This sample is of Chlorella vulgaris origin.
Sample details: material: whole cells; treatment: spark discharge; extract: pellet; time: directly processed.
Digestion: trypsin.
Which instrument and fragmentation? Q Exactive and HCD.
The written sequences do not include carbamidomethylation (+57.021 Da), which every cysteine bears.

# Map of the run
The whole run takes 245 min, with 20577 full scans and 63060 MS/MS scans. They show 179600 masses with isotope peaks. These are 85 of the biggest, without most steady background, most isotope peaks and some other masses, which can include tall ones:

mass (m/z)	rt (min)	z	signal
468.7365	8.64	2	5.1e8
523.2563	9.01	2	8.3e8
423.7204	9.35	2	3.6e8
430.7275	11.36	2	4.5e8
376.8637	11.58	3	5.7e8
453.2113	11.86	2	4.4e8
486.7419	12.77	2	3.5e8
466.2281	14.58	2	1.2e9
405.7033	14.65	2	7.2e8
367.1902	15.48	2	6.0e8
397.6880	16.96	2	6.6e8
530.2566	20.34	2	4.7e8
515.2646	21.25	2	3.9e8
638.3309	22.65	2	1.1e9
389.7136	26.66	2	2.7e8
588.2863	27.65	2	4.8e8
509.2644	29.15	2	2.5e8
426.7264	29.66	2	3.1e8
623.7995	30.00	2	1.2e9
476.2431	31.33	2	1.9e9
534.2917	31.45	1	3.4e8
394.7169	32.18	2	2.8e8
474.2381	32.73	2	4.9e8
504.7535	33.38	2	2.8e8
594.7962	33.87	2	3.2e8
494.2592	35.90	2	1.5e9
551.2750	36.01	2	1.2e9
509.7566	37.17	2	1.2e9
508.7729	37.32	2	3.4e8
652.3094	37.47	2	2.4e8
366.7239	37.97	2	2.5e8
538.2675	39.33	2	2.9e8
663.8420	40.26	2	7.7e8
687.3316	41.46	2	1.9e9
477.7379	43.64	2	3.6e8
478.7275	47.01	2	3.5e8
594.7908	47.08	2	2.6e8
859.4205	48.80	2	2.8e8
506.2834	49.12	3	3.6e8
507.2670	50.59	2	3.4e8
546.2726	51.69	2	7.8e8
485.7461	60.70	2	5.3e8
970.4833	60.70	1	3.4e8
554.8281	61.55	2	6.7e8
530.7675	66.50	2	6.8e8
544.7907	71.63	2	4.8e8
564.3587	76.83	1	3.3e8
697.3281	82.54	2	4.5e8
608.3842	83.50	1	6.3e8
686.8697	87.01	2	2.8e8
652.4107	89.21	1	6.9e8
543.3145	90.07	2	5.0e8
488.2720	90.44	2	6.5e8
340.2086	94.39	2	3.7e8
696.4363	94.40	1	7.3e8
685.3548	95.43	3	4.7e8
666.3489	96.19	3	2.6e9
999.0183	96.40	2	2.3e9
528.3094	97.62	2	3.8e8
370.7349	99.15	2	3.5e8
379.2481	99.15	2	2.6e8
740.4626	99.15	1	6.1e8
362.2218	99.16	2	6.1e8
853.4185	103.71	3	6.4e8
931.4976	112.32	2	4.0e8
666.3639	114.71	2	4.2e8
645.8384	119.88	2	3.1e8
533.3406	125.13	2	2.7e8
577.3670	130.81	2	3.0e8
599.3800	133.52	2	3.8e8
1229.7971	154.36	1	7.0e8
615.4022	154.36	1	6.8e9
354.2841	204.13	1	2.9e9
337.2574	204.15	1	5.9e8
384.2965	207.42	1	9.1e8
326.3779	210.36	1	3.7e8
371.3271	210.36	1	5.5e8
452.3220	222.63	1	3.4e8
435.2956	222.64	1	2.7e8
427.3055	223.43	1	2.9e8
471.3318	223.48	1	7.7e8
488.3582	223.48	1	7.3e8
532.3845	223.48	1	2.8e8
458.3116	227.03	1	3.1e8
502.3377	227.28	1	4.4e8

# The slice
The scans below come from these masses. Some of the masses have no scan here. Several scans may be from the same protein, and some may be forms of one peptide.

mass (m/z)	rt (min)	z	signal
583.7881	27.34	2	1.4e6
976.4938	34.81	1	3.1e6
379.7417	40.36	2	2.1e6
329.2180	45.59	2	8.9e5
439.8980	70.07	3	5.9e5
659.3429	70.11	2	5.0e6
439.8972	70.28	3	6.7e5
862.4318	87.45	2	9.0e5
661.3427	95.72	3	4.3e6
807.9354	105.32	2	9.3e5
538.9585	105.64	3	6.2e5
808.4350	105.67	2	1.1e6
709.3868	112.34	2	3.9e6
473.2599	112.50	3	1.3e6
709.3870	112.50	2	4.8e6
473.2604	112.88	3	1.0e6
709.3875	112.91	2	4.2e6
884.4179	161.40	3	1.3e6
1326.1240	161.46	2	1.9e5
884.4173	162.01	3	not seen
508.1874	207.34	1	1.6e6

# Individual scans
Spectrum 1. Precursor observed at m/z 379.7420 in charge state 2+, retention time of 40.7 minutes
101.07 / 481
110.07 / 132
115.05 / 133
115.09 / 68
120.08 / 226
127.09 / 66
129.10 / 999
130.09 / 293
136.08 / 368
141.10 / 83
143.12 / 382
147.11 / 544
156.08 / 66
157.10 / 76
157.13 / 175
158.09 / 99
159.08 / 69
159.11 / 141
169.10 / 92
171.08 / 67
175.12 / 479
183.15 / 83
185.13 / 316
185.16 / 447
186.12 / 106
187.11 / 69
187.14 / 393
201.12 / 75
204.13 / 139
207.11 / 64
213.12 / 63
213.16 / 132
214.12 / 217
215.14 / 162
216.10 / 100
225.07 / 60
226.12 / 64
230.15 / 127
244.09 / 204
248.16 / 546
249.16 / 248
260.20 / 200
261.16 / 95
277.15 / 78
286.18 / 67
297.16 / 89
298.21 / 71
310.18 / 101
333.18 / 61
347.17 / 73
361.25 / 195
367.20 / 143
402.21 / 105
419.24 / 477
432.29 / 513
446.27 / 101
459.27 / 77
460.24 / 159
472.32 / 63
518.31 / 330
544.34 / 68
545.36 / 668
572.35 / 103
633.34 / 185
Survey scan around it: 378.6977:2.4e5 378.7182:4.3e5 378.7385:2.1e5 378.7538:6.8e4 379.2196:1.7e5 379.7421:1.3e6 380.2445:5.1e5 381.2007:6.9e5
Assignment: GGVIALTK (prob. 0.90)
Source protein: 3-oxoacyl-[acyl-carrier-protein] reductase (D9Q98_007446, A0A9D4YVL8)
Peaks accounted for:
b2 115.05
y1-H2O 129.10
y1-NH3 130.09
y1 147.11
a3 186.12
b3 214.12
y2-H2O 230.15
y2 248.16
ALT internal 286.18
IAL internal 298.21
y3 361.25
y4 432.29
y5 545.36

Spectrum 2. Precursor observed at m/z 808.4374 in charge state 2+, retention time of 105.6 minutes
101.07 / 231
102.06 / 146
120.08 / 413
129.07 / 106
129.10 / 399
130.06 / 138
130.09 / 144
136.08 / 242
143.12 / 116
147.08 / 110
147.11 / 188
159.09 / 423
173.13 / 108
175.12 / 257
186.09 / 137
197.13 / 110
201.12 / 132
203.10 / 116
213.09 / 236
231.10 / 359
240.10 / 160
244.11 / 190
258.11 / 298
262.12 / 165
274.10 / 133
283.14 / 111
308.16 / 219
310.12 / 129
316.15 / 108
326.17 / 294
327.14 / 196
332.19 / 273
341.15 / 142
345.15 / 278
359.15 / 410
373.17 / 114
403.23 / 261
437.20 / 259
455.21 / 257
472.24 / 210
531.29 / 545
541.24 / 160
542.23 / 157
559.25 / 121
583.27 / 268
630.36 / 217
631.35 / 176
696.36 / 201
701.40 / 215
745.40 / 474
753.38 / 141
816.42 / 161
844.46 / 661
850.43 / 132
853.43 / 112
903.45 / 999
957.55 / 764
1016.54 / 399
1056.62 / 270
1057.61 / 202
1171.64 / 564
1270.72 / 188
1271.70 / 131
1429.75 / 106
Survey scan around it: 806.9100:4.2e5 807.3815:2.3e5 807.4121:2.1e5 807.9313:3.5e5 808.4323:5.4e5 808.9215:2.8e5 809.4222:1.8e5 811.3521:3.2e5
Assignment: WGTVDVLVNNAGITR with an M+1 precursor (prob. 0.99)
Source protein: 3-oxoacyl-[acyl-carrier-protein] reductase (D9Q98_007446, A0A9D4YVL8)
Peaks accounted for:
imm(W) 159.09
y1 175.12
b2 244.11
TVD internal 316.15
b3-H2O 327.14
b3 345.15
GTVD internal 373.17
b5-H2O 541.24
b5 559.25
y6 631.35
y7 745.40
b7-H2O 753.38
y8 844.46
y9 957.55
y10 1056.62
y11 1171.64
y12 1270.72

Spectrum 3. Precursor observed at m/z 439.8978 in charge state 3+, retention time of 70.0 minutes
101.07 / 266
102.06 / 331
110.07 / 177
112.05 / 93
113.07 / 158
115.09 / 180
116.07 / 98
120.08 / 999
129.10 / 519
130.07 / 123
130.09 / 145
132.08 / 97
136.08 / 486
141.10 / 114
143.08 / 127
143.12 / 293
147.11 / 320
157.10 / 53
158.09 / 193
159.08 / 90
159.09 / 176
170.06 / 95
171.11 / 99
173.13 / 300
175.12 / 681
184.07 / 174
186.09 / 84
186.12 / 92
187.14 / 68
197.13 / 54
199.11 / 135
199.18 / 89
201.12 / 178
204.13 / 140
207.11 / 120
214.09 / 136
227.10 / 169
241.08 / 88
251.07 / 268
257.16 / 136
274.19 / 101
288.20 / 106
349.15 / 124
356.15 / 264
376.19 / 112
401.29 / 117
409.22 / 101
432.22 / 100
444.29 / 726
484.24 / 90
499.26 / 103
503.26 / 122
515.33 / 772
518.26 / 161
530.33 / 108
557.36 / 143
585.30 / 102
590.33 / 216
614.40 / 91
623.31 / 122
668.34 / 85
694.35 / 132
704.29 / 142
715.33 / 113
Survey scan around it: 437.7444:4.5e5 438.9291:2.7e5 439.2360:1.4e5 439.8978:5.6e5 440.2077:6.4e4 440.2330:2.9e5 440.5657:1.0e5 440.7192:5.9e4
Assignment: YGQPEEVAGLVR (prob. 0.99)
Source protein: 3-oxoacyl-[acyl-carrier-protein] reductase (D9Q98_007446, A0A9D4YVL8)
Peaks accounted for:
imm(Q) 101.07
imm(E) 102.06
imm(Y) 136.08
y1-NH3 158.09
y1 175.12
y2-NH3 257.16
y2 274.19
b3 349.15
PEE internal 356.15
y4 444.29
y5 515.33
y6 614.40
b6 704.29
Probably mixed in: RLDGGTDAELLR/3 at m/z 439.24, with y2 288.20, y3 401.29, b5 499.26, y4 530.33, b7 715.33

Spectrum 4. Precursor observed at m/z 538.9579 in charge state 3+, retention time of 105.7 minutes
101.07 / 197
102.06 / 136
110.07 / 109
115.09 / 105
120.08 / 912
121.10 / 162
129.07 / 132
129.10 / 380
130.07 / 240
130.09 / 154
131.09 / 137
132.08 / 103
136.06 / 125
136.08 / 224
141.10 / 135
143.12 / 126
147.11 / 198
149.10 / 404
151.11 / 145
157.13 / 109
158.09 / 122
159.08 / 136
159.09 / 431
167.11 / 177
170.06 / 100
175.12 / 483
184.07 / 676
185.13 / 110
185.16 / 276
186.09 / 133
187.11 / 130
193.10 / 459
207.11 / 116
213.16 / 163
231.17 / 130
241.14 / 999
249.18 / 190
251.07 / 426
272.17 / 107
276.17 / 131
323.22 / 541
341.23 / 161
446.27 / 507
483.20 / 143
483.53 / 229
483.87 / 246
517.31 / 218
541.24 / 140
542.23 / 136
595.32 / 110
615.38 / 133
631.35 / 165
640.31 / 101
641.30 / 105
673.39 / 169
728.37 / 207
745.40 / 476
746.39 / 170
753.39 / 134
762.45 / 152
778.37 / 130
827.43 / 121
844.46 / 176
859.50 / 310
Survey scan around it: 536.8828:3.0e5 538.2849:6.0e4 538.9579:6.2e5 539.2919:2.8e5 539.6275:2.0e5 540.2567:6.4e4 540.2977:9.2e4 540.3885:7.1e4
Assignment: WGTVDVLVNNAGITR (prob. 0.99)
Source protein: 3-oxoacyl-[acyl-carrier-protein] reductase (D9Q98_007446, A0A9D4YVL8)
Peaks accounted for:
y1-NH3 158.09
imm(W) 159.09
y1 175.12
y2 276.17
y4 446.27
y5 517.31
b5-H2O 541.24
y6 631.35
b6-H2O 640.31
y7-NH3 728.37
y7 745.40
b7-H2O 753.39
y8-NH3 827.43
y8 844.46

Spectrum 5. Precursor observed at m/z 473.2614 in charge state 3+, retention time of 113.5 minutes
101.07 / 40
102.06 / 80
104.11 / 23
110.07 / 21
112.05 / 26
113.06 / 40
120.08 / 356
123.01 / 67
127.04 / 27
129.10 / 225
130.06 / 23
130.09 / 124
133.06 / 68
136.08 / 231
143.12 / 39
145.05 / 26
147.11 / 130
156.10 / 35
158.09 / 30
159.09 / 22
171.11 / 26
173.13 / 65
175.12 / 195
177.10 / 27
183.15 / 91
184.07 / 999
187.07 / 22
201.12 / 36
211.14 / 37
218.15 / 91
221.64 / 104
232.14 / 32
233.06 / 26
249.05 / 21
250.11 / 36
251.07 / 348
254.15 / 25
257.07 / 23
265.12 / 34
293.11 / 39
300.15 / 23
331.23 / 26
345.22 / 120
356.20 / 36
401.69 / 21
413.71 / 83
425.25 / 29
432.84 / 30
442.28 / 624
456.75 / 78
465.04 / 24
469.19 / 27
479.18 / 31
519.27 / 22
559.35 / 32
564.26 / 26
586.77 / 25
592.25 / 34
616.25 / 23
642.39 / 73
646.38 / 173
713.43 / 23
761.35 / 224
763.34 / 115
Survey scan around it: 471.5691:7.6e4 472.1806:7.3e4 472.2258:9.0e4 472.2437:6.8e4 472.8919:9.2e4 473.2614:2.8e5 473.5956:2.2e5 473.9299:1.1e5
Assignment: YEEGILASIPLGR (prob. 0.99)
Source protein: 3-oxoacyl-[acyl-carrier-protein] reductase (D9Q98_007446, A0A9D4YVL8)
Peaks accounted for:
imm(E) 102.06
imm(Y) 136.08
y1-NH3 158.09
y1 175.12
y4^2 221.64
y2 232.14
a2 265.12
b2 293.11
EGI internal 300.15
y3 345.22
y4-NH3 425.25
y4 442.28
b4 479.18
b5 592.25
y6 642.39
y7 713.43

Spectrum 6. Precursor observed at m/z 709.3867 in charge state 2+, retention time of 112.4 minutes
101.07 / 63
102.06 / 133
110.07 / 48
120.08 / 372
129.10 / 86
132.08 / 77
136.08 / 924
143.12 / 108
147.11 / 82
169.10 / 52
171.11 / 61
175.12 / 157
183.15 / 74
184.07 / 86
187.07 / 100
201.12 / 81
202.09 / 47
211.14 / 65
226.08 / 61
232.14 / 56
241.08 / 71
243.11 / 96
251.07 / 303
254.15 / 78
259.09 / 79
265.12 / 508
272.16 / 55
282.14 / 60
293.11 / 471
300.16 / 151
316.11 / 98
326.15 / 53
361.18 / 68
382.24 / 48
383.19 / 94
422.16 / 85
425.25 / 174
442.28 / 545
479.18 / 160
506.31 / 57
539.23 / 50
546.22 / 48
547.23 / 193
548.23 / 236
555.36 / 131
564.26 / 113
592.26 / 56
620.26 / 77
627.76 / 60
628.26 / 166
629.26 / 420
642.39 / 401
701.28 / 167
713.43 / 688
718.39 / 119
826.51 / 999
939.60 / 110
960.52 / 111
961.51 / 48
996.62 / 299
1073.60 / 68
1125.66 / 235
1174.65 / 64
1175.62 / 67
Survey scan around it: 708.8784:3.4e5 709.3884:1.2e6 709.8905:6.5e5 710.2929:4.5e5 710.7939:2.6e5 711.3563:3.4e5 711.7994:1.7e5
The same neutral mass as scan 5, in a different charge state. The peaks in common include that scan's b2, b4, b5, y1, y2, y4, y6 and y7.
Assignment: YEEGILASIPLGR (prob. 0.99)
Source protein: 3-oxoacyl-[acyl-carrier-protein] reductase (D9Q98_007446, A0A9D4YVL8)
Peaks accounted for:
imm(E) 102.06
imm(Y) 136.08
GI-CO internal 143.12
GI internal 171.11
y1 175.12
IP-CO internal 183.15
EG internal 187.07
SI internal 201.12
IP internal 211.14
y2 232.14
EE-H2O internal 241.08
LAS-H2O internal 254.15
EE internal 259.09
a2 265.12
LAS internal 272.16
EGI-H2O internal 282.14
b2 293.11
EGI internal 300.16
EEG internal 316.11
b3 422.16
y4-NH3 425.25
y4 442.28
b4 479.18
y5 555.36
a5 564.26
b5 592.26
y6 642.39
y7 713.43
y8 826.51
y9 939.60
y10 996.62
y11 1125.66

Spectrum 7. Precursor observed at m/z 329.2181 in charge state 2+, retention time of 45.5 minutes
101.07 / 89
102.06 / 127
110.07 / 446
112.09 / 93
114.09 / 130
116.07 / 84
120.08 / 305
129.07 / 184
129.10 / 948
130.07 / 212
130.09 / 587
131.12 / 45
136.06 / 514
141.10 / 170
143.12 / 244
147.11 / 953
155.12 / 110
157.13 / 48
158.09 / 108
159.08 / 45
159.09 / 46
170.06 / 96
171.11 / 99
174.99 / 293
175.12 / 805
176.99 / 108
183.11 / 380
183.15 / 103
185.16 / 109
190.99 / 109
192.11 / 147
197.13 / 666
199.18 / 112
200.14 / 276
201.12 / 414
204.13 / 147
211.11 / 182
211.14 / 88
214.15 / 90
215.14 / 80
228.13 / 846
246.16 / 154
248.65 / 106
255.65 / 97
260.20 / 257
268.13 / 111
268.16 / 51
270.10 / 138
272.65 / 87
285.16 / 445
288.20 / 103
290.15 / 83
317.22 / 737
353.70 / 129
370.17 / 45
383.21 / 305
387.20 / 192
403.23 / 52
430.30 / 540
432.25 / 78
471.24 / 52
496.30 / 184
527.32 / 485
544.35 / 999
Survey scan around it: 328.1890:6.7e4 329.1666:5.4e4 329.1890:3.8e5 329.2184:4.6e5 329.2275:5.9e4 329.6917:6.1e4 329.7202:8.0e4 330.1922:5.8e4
Assignment: none found

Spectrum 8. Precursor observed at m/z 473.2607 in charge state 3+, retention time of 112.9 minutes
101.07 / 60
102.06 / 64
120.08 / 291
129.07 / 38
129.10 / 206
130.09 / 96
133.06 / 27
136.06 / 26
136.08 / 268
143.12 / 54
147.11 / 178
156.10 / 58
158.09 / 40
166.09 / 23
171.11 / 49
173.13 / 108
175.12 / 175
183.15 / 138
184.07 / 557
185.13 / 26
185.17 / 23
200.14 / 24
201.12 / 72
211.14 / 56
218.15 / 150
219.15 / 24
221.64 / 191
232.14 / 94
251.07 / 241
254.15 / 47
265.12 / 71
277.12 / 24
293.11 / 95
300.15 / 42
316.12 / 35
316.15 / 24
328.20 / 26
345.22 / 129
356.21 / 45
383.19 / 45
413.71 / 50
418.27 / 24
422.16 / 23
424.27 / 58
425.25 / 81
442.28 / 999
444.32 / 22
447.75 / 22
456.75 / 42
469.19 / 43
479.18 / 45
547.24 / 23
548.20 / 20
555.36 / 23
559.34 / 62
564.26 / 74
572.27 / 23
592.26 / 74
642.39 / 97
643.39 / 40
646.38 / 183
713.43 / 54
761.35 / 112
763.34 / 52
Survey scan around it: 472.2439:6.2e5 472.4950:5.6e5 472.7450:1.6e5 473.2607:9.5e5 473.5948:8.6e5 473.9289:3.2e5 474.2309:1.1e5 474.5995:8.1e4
Same neutral mass as scan 6, in a different charge state and at about the same time. The peaks in common include that scan's b4, b5, y1, y2, y4, y5, y6 and y7.
Assignment: YEEGILASIPLGR (prob. 0.99)
Source protein: 3-oxoacyl-[acyl-carrier-protein] reductase (D9Q98_007446, A0A9D4YVL8)
Peaks accounted for:
imm(E) 102.06
imm(Y) 136.08
GI-CO internal 143.12
y1-NH3 158.09
GI internal 171.11
SI-CO internal 173.13
y1 175.12
IP-CO internal 183.15
LA internal 185.13
SI internal 201.12
IP internal 211.14
y4^2 221.64
y2 232.14
a2 265.12
b2 293.11
EGI internal 300.15
EEG internal 316.12
y3-NH3 328.20
y3 345.22
b3 422.16
y4-H2O 424.27
y4-NH3 425.25
y4 442.28
b4 479.18
y5 555.36
a5 564.26
b5 592.26
y6 642.39
y7 713.43

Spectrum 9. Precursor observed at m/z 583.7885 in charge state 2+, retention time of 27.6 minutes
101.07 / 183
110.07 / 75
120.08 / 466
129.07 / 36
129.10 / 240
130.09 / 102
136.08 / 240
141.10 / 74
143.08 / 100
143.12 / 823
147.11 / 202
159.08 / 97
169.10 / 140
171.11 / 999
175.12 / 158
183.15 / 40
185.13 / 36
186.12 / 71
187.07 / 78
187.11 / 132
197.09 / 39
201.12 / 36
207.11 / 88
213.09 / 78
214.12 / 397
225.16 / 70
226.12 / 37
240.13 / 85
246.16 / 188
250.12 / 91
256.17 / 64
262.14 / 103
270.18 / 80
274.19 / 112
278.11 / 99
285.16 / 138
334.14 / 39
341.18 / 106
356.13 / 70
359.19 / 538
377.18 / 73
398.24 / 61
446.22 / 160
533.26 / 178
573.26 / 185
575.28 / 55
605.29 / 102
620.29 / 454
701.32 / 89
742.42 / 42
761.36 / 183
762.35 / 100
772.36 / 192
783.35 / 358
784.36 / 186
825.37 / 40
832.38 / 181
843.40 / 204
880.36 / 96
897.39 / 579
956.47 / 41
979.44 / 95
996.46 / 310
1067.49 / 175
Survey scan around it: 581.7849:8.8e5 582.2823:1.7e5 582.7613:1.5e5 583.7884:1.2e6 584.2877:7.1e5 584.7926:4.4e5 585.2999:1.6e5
Assignment: VAVNYSSSPDK (prob. 0.99)
Source protein: 3-oxoacyl-[acyl-carrier-protein] reductase (D9Q98_007446, A0A9D4YVL8)
Peaks accounted for:
y1-H2O 129.10
y1-NH3 130.09
imm(Y) 136.08
a2 143.12
y1 147.11
b2 171.11
VN-CO internal 186.12
PD internal 213.09
VN internal 214.12
NY-CO internal 250.12
y2 262.14
b3 270.18
NY internal 278.11
AVN internal 285.16
y3-H2O 341.18
y3 359.19
VNY internal 377.18
y4 446.22
y5 533.26
precursor-NH3^2 575.28
y6 620.29
y7 783.35
y8-NH3 880.36
y8 897.39
y9-NH3 979.44
y9 996.46
y10 1067.49

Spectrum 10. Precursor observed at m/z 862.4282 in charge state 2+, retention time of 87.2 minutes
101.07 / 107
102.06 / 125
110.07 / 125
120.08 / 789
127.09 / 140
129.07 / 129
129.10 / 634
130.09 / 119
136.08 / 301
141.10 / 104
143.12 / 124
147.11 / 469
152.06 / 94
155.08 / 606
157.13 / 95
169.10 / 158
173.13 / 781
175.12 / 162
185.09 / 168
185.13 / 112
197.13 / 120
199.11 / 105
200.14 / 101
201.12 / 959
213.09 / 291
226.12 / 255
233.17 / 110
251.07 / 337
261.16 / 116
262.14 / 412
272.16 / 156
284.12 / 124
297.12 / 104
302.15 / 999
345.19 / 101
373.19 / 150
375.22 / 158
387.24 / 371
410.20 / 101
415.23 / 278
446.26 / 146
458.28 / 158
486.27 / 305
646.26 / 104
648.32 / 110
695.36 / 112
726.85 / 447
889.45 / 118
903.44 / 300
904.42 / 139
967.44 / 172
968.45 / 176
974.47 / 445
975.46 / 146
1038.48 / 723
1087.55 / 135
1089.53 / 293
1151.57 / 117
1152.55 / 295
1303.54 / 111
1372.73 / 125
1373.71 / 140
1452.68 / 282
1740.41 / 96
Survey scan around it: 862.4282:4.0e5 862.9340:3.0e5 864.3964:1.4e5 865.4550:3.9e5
Assignment: SIAPGFIASDM(+15.99)TAAIDK (prob. 0.99)
Source protein: 3-oxoacyl-[acyl-carrier-protein] reductase (D9Q98_007446, A0A9D4YVL8)
Peaks accounted for:
imm(F) 120.08
y1-H2O 129.10
y1-NH3 130.09
y1 147.11
a2 173.13
b2 201.12
APG internal 226.12
y2 262.14
b3 272.16
PGF internal 302.15
APGF internal 373.19
y3 375.22
PGFI internal 415.23
y4 446.26
PGFIA internal 486.27
y14^2 726.85
y9-CH4SO 903.44
y9 967.44
y9 iso1 968.45
y10-CH4SO 974.47
y10 1038.48
y11 1151.57

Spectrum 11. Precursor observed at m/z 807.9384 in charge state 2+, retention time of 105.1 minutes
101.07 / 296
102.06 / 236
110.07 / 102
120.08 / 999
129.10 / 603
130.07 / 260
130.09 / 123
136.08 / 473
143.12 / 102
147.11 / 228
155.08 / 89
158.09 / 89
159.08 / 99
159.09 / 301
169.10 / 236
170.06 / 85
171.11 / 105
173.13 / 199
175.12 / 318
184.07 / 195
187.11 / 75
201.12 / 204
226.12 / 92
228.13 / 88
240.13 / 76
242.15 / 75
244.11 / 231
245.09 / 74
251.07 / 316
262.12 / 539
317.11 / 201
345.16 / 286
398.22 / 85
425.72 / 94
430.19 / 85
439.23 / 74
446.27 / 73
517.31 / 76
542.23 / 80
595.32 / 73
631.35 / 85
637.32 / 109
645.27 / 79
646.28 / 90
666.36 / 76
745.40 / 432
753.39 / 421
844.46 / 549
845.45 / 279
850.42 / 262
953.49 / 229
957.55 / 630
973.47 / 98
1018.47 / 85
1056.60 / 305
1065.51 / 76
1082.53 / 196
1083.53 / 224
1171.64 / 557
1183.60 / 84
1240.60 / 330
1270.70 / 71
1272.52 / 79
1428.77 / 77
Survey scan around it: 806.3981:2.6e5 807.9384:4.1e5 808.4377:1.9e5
The same neutral mass as scan 4, at another charge. The peaks in common include that scan's y1, y4, y5, y6, y7 and y8.
Assignment: WGTVDVLVNNAGITR (prob. 0.90)
Source protein: 3-oxoacyl-[acyl-carrier-protein] reductase (D9Q98_007446, A0A9D4YVL8)
Peaks accounted for:
y1-NH3 158.09
imm(W) 159.09
y1 175.12
AGI internal 242.15
b2 244.11
b3 345.16
y4 446.27
y5 517.31
y6 631.35
y7 745.40
b7-H2O 753.39
y8 844.46
y9 957.55
y10 1056.60
y11 1171.64
y12 1270.70
y14 1428.77

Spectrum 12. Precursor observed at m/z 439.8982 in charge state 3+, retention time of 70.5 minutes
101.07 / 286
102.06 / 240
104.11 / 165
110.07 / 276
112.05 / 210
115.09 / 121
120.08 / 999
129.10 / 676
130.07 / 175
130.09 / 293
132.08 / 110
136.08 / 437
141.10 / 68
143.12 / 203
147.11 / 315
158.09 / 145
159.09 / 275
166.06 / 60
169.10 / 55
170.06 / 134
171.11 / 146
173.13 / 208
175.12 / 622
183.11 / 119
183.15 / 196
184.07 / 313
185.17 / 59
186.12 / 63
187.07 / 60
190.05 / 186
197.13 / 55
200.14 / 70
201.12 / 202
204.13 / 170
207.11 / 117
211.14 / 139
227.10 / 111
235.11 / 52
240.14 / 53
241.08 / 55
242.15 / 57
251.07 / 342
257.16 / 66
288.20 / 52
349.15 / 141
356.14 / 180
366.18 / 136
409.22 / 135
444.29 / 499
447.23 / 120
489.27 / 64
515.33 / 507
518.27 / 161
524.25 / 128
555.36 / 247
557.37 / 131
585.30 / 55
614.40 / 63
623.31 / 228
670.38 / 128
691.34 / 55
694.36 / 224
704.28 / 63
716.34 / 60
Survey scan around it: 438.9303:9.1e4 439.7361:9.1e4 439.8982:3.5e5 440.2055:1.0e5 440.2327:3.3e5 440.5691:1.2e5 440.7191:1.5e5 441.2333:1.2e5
Same precursor as scan 3. Recurring here: that scan's b3, b6, y1, y4, y5 and y6.
Assignment: YGQPEEVAGLVR (prob. 0.90)
Source protein: 3-oxoacyl-[acyl-carrier-protein] reductase (D9Q98_007446, A0A9D4YVL8)
Peaks accounted for:
imm(Q) 101.07
imm(E) 102.06
imm(Y) 136.08
y1-NH3 158.09
y1 175.12
AGL internal 242.15
y2-NH3 257.16
b3 349.15
PEE internal 356.14
y4 444.29
y5 515.33
y6 614.40
b6 704.28

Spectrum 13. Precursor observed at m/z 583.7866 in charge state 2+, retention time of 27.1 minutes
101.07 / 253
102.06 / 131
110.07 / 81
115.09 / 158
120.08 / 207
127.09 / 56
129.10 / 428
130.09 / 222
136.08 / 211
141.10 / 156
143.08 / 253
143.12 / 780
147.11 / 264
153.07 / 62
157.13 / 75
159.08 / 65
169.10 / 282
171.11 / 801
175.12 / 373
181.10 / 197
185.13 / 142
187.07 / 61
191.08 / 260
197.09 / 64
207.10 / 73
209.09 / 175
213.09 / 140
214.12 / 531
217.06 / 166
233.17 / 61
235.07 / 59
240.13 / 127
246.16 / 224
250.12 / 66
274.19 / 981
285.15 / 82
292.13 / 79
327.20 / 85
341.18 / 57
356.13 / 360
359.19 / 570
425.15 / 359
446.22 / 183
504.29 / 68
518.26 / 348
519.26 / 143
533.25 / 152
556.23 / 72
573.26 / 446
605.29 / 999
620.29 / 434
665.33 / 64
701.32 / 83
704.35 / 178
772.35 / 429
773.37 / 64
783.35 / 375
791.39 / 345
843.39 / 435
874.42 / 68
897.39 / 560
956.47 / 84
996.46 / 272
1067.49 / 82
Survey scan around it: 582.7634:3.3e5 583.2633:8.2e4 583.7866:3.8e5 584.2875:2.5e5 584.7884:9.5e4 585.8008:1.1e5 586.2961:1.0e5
Same precursor as scan 9. The peaks in common include scan 9's y3, y4, y5, y6, y7, y8, y9 and y10.
Assignment: VAVNYSSSPDK (prob. 0.99)
Source protein: 3-oxoacyl-[acyl-carrier-protein] reductase (D9Q98_007446, A0A9D4YVL8)
Peaks accounted for:
y1-H2O 129.10
y1-NH3 130.09
imm(Y) 136.08
a2 143.12
y1 147.11
b2 171.11
AVN internal 285.15
y3-H2O 341.18
y3 359.19
y4 446.22
y5 533.25
y6 620.29
y7 783.35
y8 897.39
y9 996.46
y10 1067.49

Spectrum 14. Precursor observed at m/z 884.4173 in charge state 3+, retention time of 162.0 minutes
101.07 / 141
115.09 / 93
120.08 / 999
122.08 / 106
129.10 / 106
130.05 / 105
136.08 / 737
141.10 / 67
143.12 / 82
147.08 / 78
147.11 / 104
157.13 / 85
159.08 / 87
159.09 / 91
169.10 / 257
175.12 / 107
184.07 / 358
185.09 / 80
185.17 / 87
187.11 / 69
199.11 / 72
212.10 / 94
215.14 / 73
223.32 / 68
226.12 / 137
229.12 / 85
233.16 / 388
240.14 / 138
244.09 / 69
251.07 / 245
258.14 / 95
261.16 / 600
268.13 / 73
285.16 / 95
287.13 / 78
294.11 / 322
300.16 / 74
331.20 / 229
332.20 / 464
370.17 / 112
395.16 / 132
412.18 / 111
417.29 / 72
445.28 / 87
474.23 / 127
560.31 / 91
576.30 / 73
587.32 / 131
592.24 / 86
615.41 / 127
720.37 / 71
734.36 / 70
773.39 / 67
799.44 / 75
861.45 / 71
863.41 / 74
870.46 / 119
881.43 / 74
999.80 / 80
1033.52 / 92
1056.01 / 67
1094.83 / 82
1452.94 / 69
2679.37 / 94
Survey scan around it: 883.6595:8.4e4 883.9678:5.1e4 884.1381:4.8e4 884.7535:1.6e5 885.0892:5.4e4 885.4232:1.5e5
Assignment: FLALDPAAAYITGQTYAIDGGM(+15.99)TM(+15.99)Q (prob. 0.90)
Source protein: 3-oxoacyl-[acyl-carrier-protein] reductase (D9Q98_007446, A0A9D4YVL8)
Peaks accounted for:
imm(Q) 101.07
imm(F) 120.08
y1-NH3 130.05
imm(Y) 136.08
PA-CO internal 141.10
y1 147.08
TG internal 159.08
PA internal 169.10
IT internal 215.14
LD internal 229.12
a2 233.16
PAA internal 240.14
b2 261.16
TGQ internal 287.13
y2 294.11
ALD internal 300.16
b3 332.20
y3 395.16
a4 417.29
b4 445.28
PAAAY internal 474.23
b5 560.31
PAAAYI internal 587.32
y6-CH4SO 592.24
b8 799.44
b9 870.46
b10 1033.52

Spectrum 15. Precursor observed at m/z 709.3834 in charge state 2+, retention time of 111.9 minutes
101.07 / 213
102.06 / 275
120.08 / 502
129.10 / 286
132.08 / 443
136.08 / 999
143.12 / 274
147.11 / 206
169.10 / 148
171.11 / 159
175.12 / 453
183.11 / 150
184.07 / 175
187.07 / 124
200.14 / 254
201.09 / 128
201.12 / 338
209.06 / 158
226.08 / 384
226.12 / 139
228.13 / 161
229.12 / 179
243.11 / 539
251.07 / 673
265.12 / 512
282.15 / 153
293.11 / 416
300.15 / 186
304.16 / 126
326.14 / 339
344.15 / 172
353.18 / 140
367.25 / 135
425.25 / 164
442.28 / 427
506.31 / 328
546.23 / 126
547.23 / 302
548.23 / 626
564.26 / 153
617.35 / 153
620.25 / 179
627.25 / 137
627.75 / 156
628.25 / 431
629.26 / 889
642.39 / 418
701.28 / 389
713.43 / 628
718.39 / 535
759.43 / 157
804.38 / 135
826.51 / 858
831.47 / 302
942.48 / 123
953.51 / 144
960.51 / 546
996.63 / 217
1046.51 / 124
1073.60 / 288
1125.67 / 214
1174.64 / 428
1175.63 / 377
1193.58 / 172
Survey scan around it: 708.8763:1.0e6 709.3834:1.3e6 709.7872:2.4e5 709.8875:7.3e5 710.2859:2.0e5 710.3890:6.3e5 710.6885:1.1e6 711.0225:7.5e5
The same precursor as scan 6. Shared peaks include that scan's b2, y1, y4, y6, y7, y8, y10 and y11.
Assignment: YEEGILASIPLGR (prob. 0.90)
Source protein: 3-oxoacyl-[acyl-carrier-protein] reductase (D9Q98_007446, A0A9D4YVL8)
Peaks accounted for:
imm(E) 102.06
imm(Y) 136.08
y1 175.12
a2 265.12
EGI-H2O internal 282.15
b2 293.11
EGI internal 300.15
y4-NH3 425.25
y4 442.28
y6 642.39
y7 713.43
y8 826.51
y10 996.63
y11 1125.67
Probably mixed in: NQTIELPDFALR/2 at m/z 708.88, with b2 243.11, y4 506.31, y6 718.39, y7 831.47, y8 960.51, y9 1073.60, y10 1174.64

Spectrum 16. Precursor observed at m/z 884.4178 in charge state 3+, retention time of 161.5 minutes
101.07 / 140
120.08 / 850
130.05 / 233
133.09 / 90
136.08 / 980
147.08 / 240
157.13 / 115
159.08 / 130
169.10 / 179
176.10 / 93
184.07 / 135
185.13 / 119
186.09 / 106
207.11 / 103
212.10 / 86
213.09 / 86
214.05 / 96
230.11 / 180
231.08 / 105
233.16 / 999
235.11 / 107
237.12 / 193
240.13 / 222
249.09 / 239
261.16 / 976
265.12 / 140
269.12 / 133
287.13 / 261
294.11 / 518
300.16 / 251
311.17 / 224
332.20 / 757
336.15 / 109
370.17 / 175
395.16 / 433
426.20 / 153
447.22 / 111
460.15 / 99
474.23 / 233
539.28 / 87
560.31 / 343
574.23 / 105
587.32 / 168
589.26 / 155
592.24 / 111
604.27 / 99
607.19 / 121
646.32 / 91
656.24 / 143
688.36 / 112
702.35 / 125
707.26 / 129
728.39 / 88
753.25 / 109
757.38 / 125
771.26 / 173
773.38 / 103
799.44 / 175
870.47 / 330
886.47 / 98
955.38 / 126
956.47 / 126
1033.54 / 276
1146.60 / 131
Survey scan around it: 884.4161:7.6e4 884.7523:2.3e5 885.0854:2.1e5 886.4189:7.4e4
Same precursor as scan 14. Recurring here: that scan's b3, b5, b8, b9, b10, y1, y2 and y3.
Assignment: FLALDPAAAYITGQTYAIDGGM(+15.99)TM(+15.99)Q (prob. 0.99)
Source protein: 3-oxoacyl-[acyl-carrier-protein] reductase (D9Q98_007446, A0A9D4YVL8)
Peaks accounted for:
imm(Q) 101.07
imm(F) 120.08
y1-NH3 130.05
imm(Y) 136.08
y1 147.08
LA-CO internal 157.13
TG internal 159.08
PA internal 169.10
LA internal 185.13
GQ internal 186.09
AY-CO internal 207.11
DP internal 213.09
y2-CH4SO 230.11
M(+15.99)T-H2O internal 231.08
a2 233.16
AY internal 235.11
TY-CO internal 237.12
PAA internal 240.13
M(+15.99)T internal 249.09
b2 261.16
TY internal 265.12
TGQ-H2O internal 269.12
TGQ internal 287.13
y2 294.11
ALD internal 300.16
PAAA internal 311.17
b3 332.20
TYA internal 336.15
y3 395.16
PAAAY internal 474.23
b5 560.31
PAAAYI internal 587.32
y6-CH4SO 592.24
y6 656.24
y7-CH4SO 707.26
b7 728.39
y7-H2O 753.25
y7 771.26
b8 799.44
b9 870.47
y9 955.38
b10 1033.54

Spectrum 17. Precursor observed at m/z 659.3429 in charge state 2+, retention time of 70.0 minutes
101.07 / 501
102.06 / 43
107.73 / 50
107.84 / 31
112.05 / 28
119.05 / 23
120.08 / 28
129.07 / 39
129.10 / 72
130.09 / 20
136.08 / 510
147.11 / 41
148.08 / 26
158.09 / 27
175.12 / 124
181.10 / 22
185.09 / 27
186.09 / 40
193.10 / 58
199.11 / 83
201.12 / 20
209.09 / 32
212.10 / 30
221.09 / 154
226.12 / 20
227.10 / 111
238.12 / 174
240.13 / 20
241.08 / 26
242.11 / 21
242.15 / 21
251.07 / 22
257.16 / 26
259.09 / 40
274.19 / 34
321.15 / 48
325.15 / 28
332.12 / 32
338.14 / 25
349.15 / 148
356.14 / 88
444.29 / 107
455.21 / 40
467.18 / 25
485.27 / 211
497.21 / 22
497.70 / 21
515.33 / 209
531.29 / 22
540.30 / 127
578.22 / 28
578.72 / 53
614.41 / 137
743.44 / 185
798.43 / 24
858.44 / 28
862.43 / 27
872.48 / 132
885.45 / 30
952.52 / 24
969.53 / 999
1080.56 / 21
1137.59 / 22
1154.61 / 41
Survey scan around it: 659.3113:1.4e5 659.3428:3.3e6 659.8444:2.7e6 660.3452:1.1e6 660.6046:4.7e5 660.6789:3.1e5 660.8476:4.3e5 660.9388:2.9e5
Same neutral mass as scan 3, in a different charge state and at about the same time. Recurring here: that scan's b3, y1, y2, y4 and y5.
Assignment: YGQPEEVAGLVR (prob. 0.99)
Source protein: 3-oxoacyl-[acyl-carrier-protein] reductase (D9Q98_007446, A0A9D4YVL8)
Peaks accounted for:
imm(Q) 101.07
imm(E) 102.06
AG internal 129.07
imm(Y) 136.08
y1-NH3 158.09
y1 175.12
GQ internal 186.09
a2 193.10
PE-CO internal 199.11
PE-H2O internal 209.09
b2 221.09
QP internal 226.12
PE internal 227.10
EE-H2O internal 241.08
AGL internal 242.15
y2-NH3 257.16
EE internal 259.09
y2 274.19
a3 321.15
b3-NH3 332.12
PEE-H2O internal 338.14
b3 349.15
PEE internal 356.14
y4 444.29
PEEV internal 455.21
y9^2 485.27
y5 515.33
y10-H2O^2 540.30
y7 743.44
y8 872.48
y9 969.53
y10-NH3 1080.56
y11-NH3 1137.59
y11 1154.61

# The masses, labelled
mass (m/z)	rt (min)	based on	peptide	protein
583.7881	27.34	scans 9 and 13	VAVNYSSSPDK	3-oxoacyl-[acyl-carrier-protein] reductase (A0A9D4YVL8)
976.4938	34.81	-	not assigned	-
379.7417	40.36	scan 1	GGVIALTK	3-oxoacyl-[acyl-carrier-protein] reductase (A0A9D4YVL8)
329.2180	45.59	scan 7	not assigned	-
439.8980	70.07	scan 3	YGQPEEVAGLVR	3-oxoacyl-[acyl-carrier-protein] reductase (A0A9D4YVL8)
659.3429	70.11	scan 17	YGQPEEVAGLVR	3-oxoacyl-[acyl-carrier-protein] reductase (A0A9D4YVL8)
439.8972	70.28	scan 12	YGQPEEVAGLVR	3-oxoacyl-[acyl-carrier-protein] reductase (A0A9D4YVL8)
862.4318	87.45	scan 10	SIAPGFIASDM(+15.99)TAAIDK	3-oxoacyl-[acyl-carrier-protein] reductase (A0A9D4YVL8)
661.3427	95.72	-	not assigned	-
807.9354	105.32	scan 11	WGTVDVLVNNAGITR	3-oxoacyl-[acyl-carrier-protein] reductase (A0A9D4YVL8)
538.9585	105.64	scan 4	WGTVDVLVNNAGITR	3-oxoacyl-[acyl-carrier-protein] reductase (A0A9D4YVL8)
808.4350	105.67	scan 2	WGTVDVLVNNAGITR with an M+1 precursor	3-oxoacyl-[acyl-carrier-protein] reductase (A0A9D4YVL8)
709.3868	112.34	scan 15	YEEGILASIPLGR	3-oxoacyl-[acyl-carrier-protein] reductase (A0A9D4YVL8)
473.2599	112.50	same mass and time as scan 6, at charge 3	YEEGILASIPLGR	3-oxoacyl-[acyl-carrier-protein] reductase (A0A9D4YVL8)
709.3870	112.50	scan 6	YEEGILASIPLGR	3-oxoacyl-[acyl-carrier-protein] reductase (A0A9D4YVL8)
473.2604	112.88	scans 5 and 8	YEEGILASIPLGR	3-oxoacyl-[acyl-carrier-protein] reductase (A0A9D4YVL8)
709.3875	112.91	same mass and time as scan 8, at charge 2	YEEGILASIPLGR	3-oxoacyl-[acyl-carrier-protein] reductase (A0A9D4YVL8)
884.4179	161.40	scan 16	FLALDPAAAYITGQTYAIDGGM(+15.99)TM(+15.99)Q	3-oxoacyl-[acyl-carrier-protein] reductase (A0A9D4YVL8)
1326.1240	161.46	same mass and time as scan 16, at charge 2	FLALDPAAAYITGQTYAIDGGM(+15.99)TM(+15.99)Q	3-oxoacyl-[acyl-carrier-protein] reductase (A0A9D4YVL8)
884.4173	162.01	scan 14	FLALDPAAAYITGQTYAIDGGM(+15.99)TM(+15.99)Q	3-oxoacyl-[acyl-carrier-protein] reductase (A0A9D4YVL8)
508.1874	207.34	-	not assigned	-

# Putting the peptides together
- Scans 1, 2, 3, 4, 5, 6, 8, 9, 10, 11, 12, 13, 14, 15, 16 and 17: 7 peptides of 3-oxoacyl-[acyl-carrier-protein] reductase (D9Q98_007446, A0A9D4YVL8). These scans cover residues 83-93, 132-146, 211-218, 233-249 and 251-300 of its 300 residues.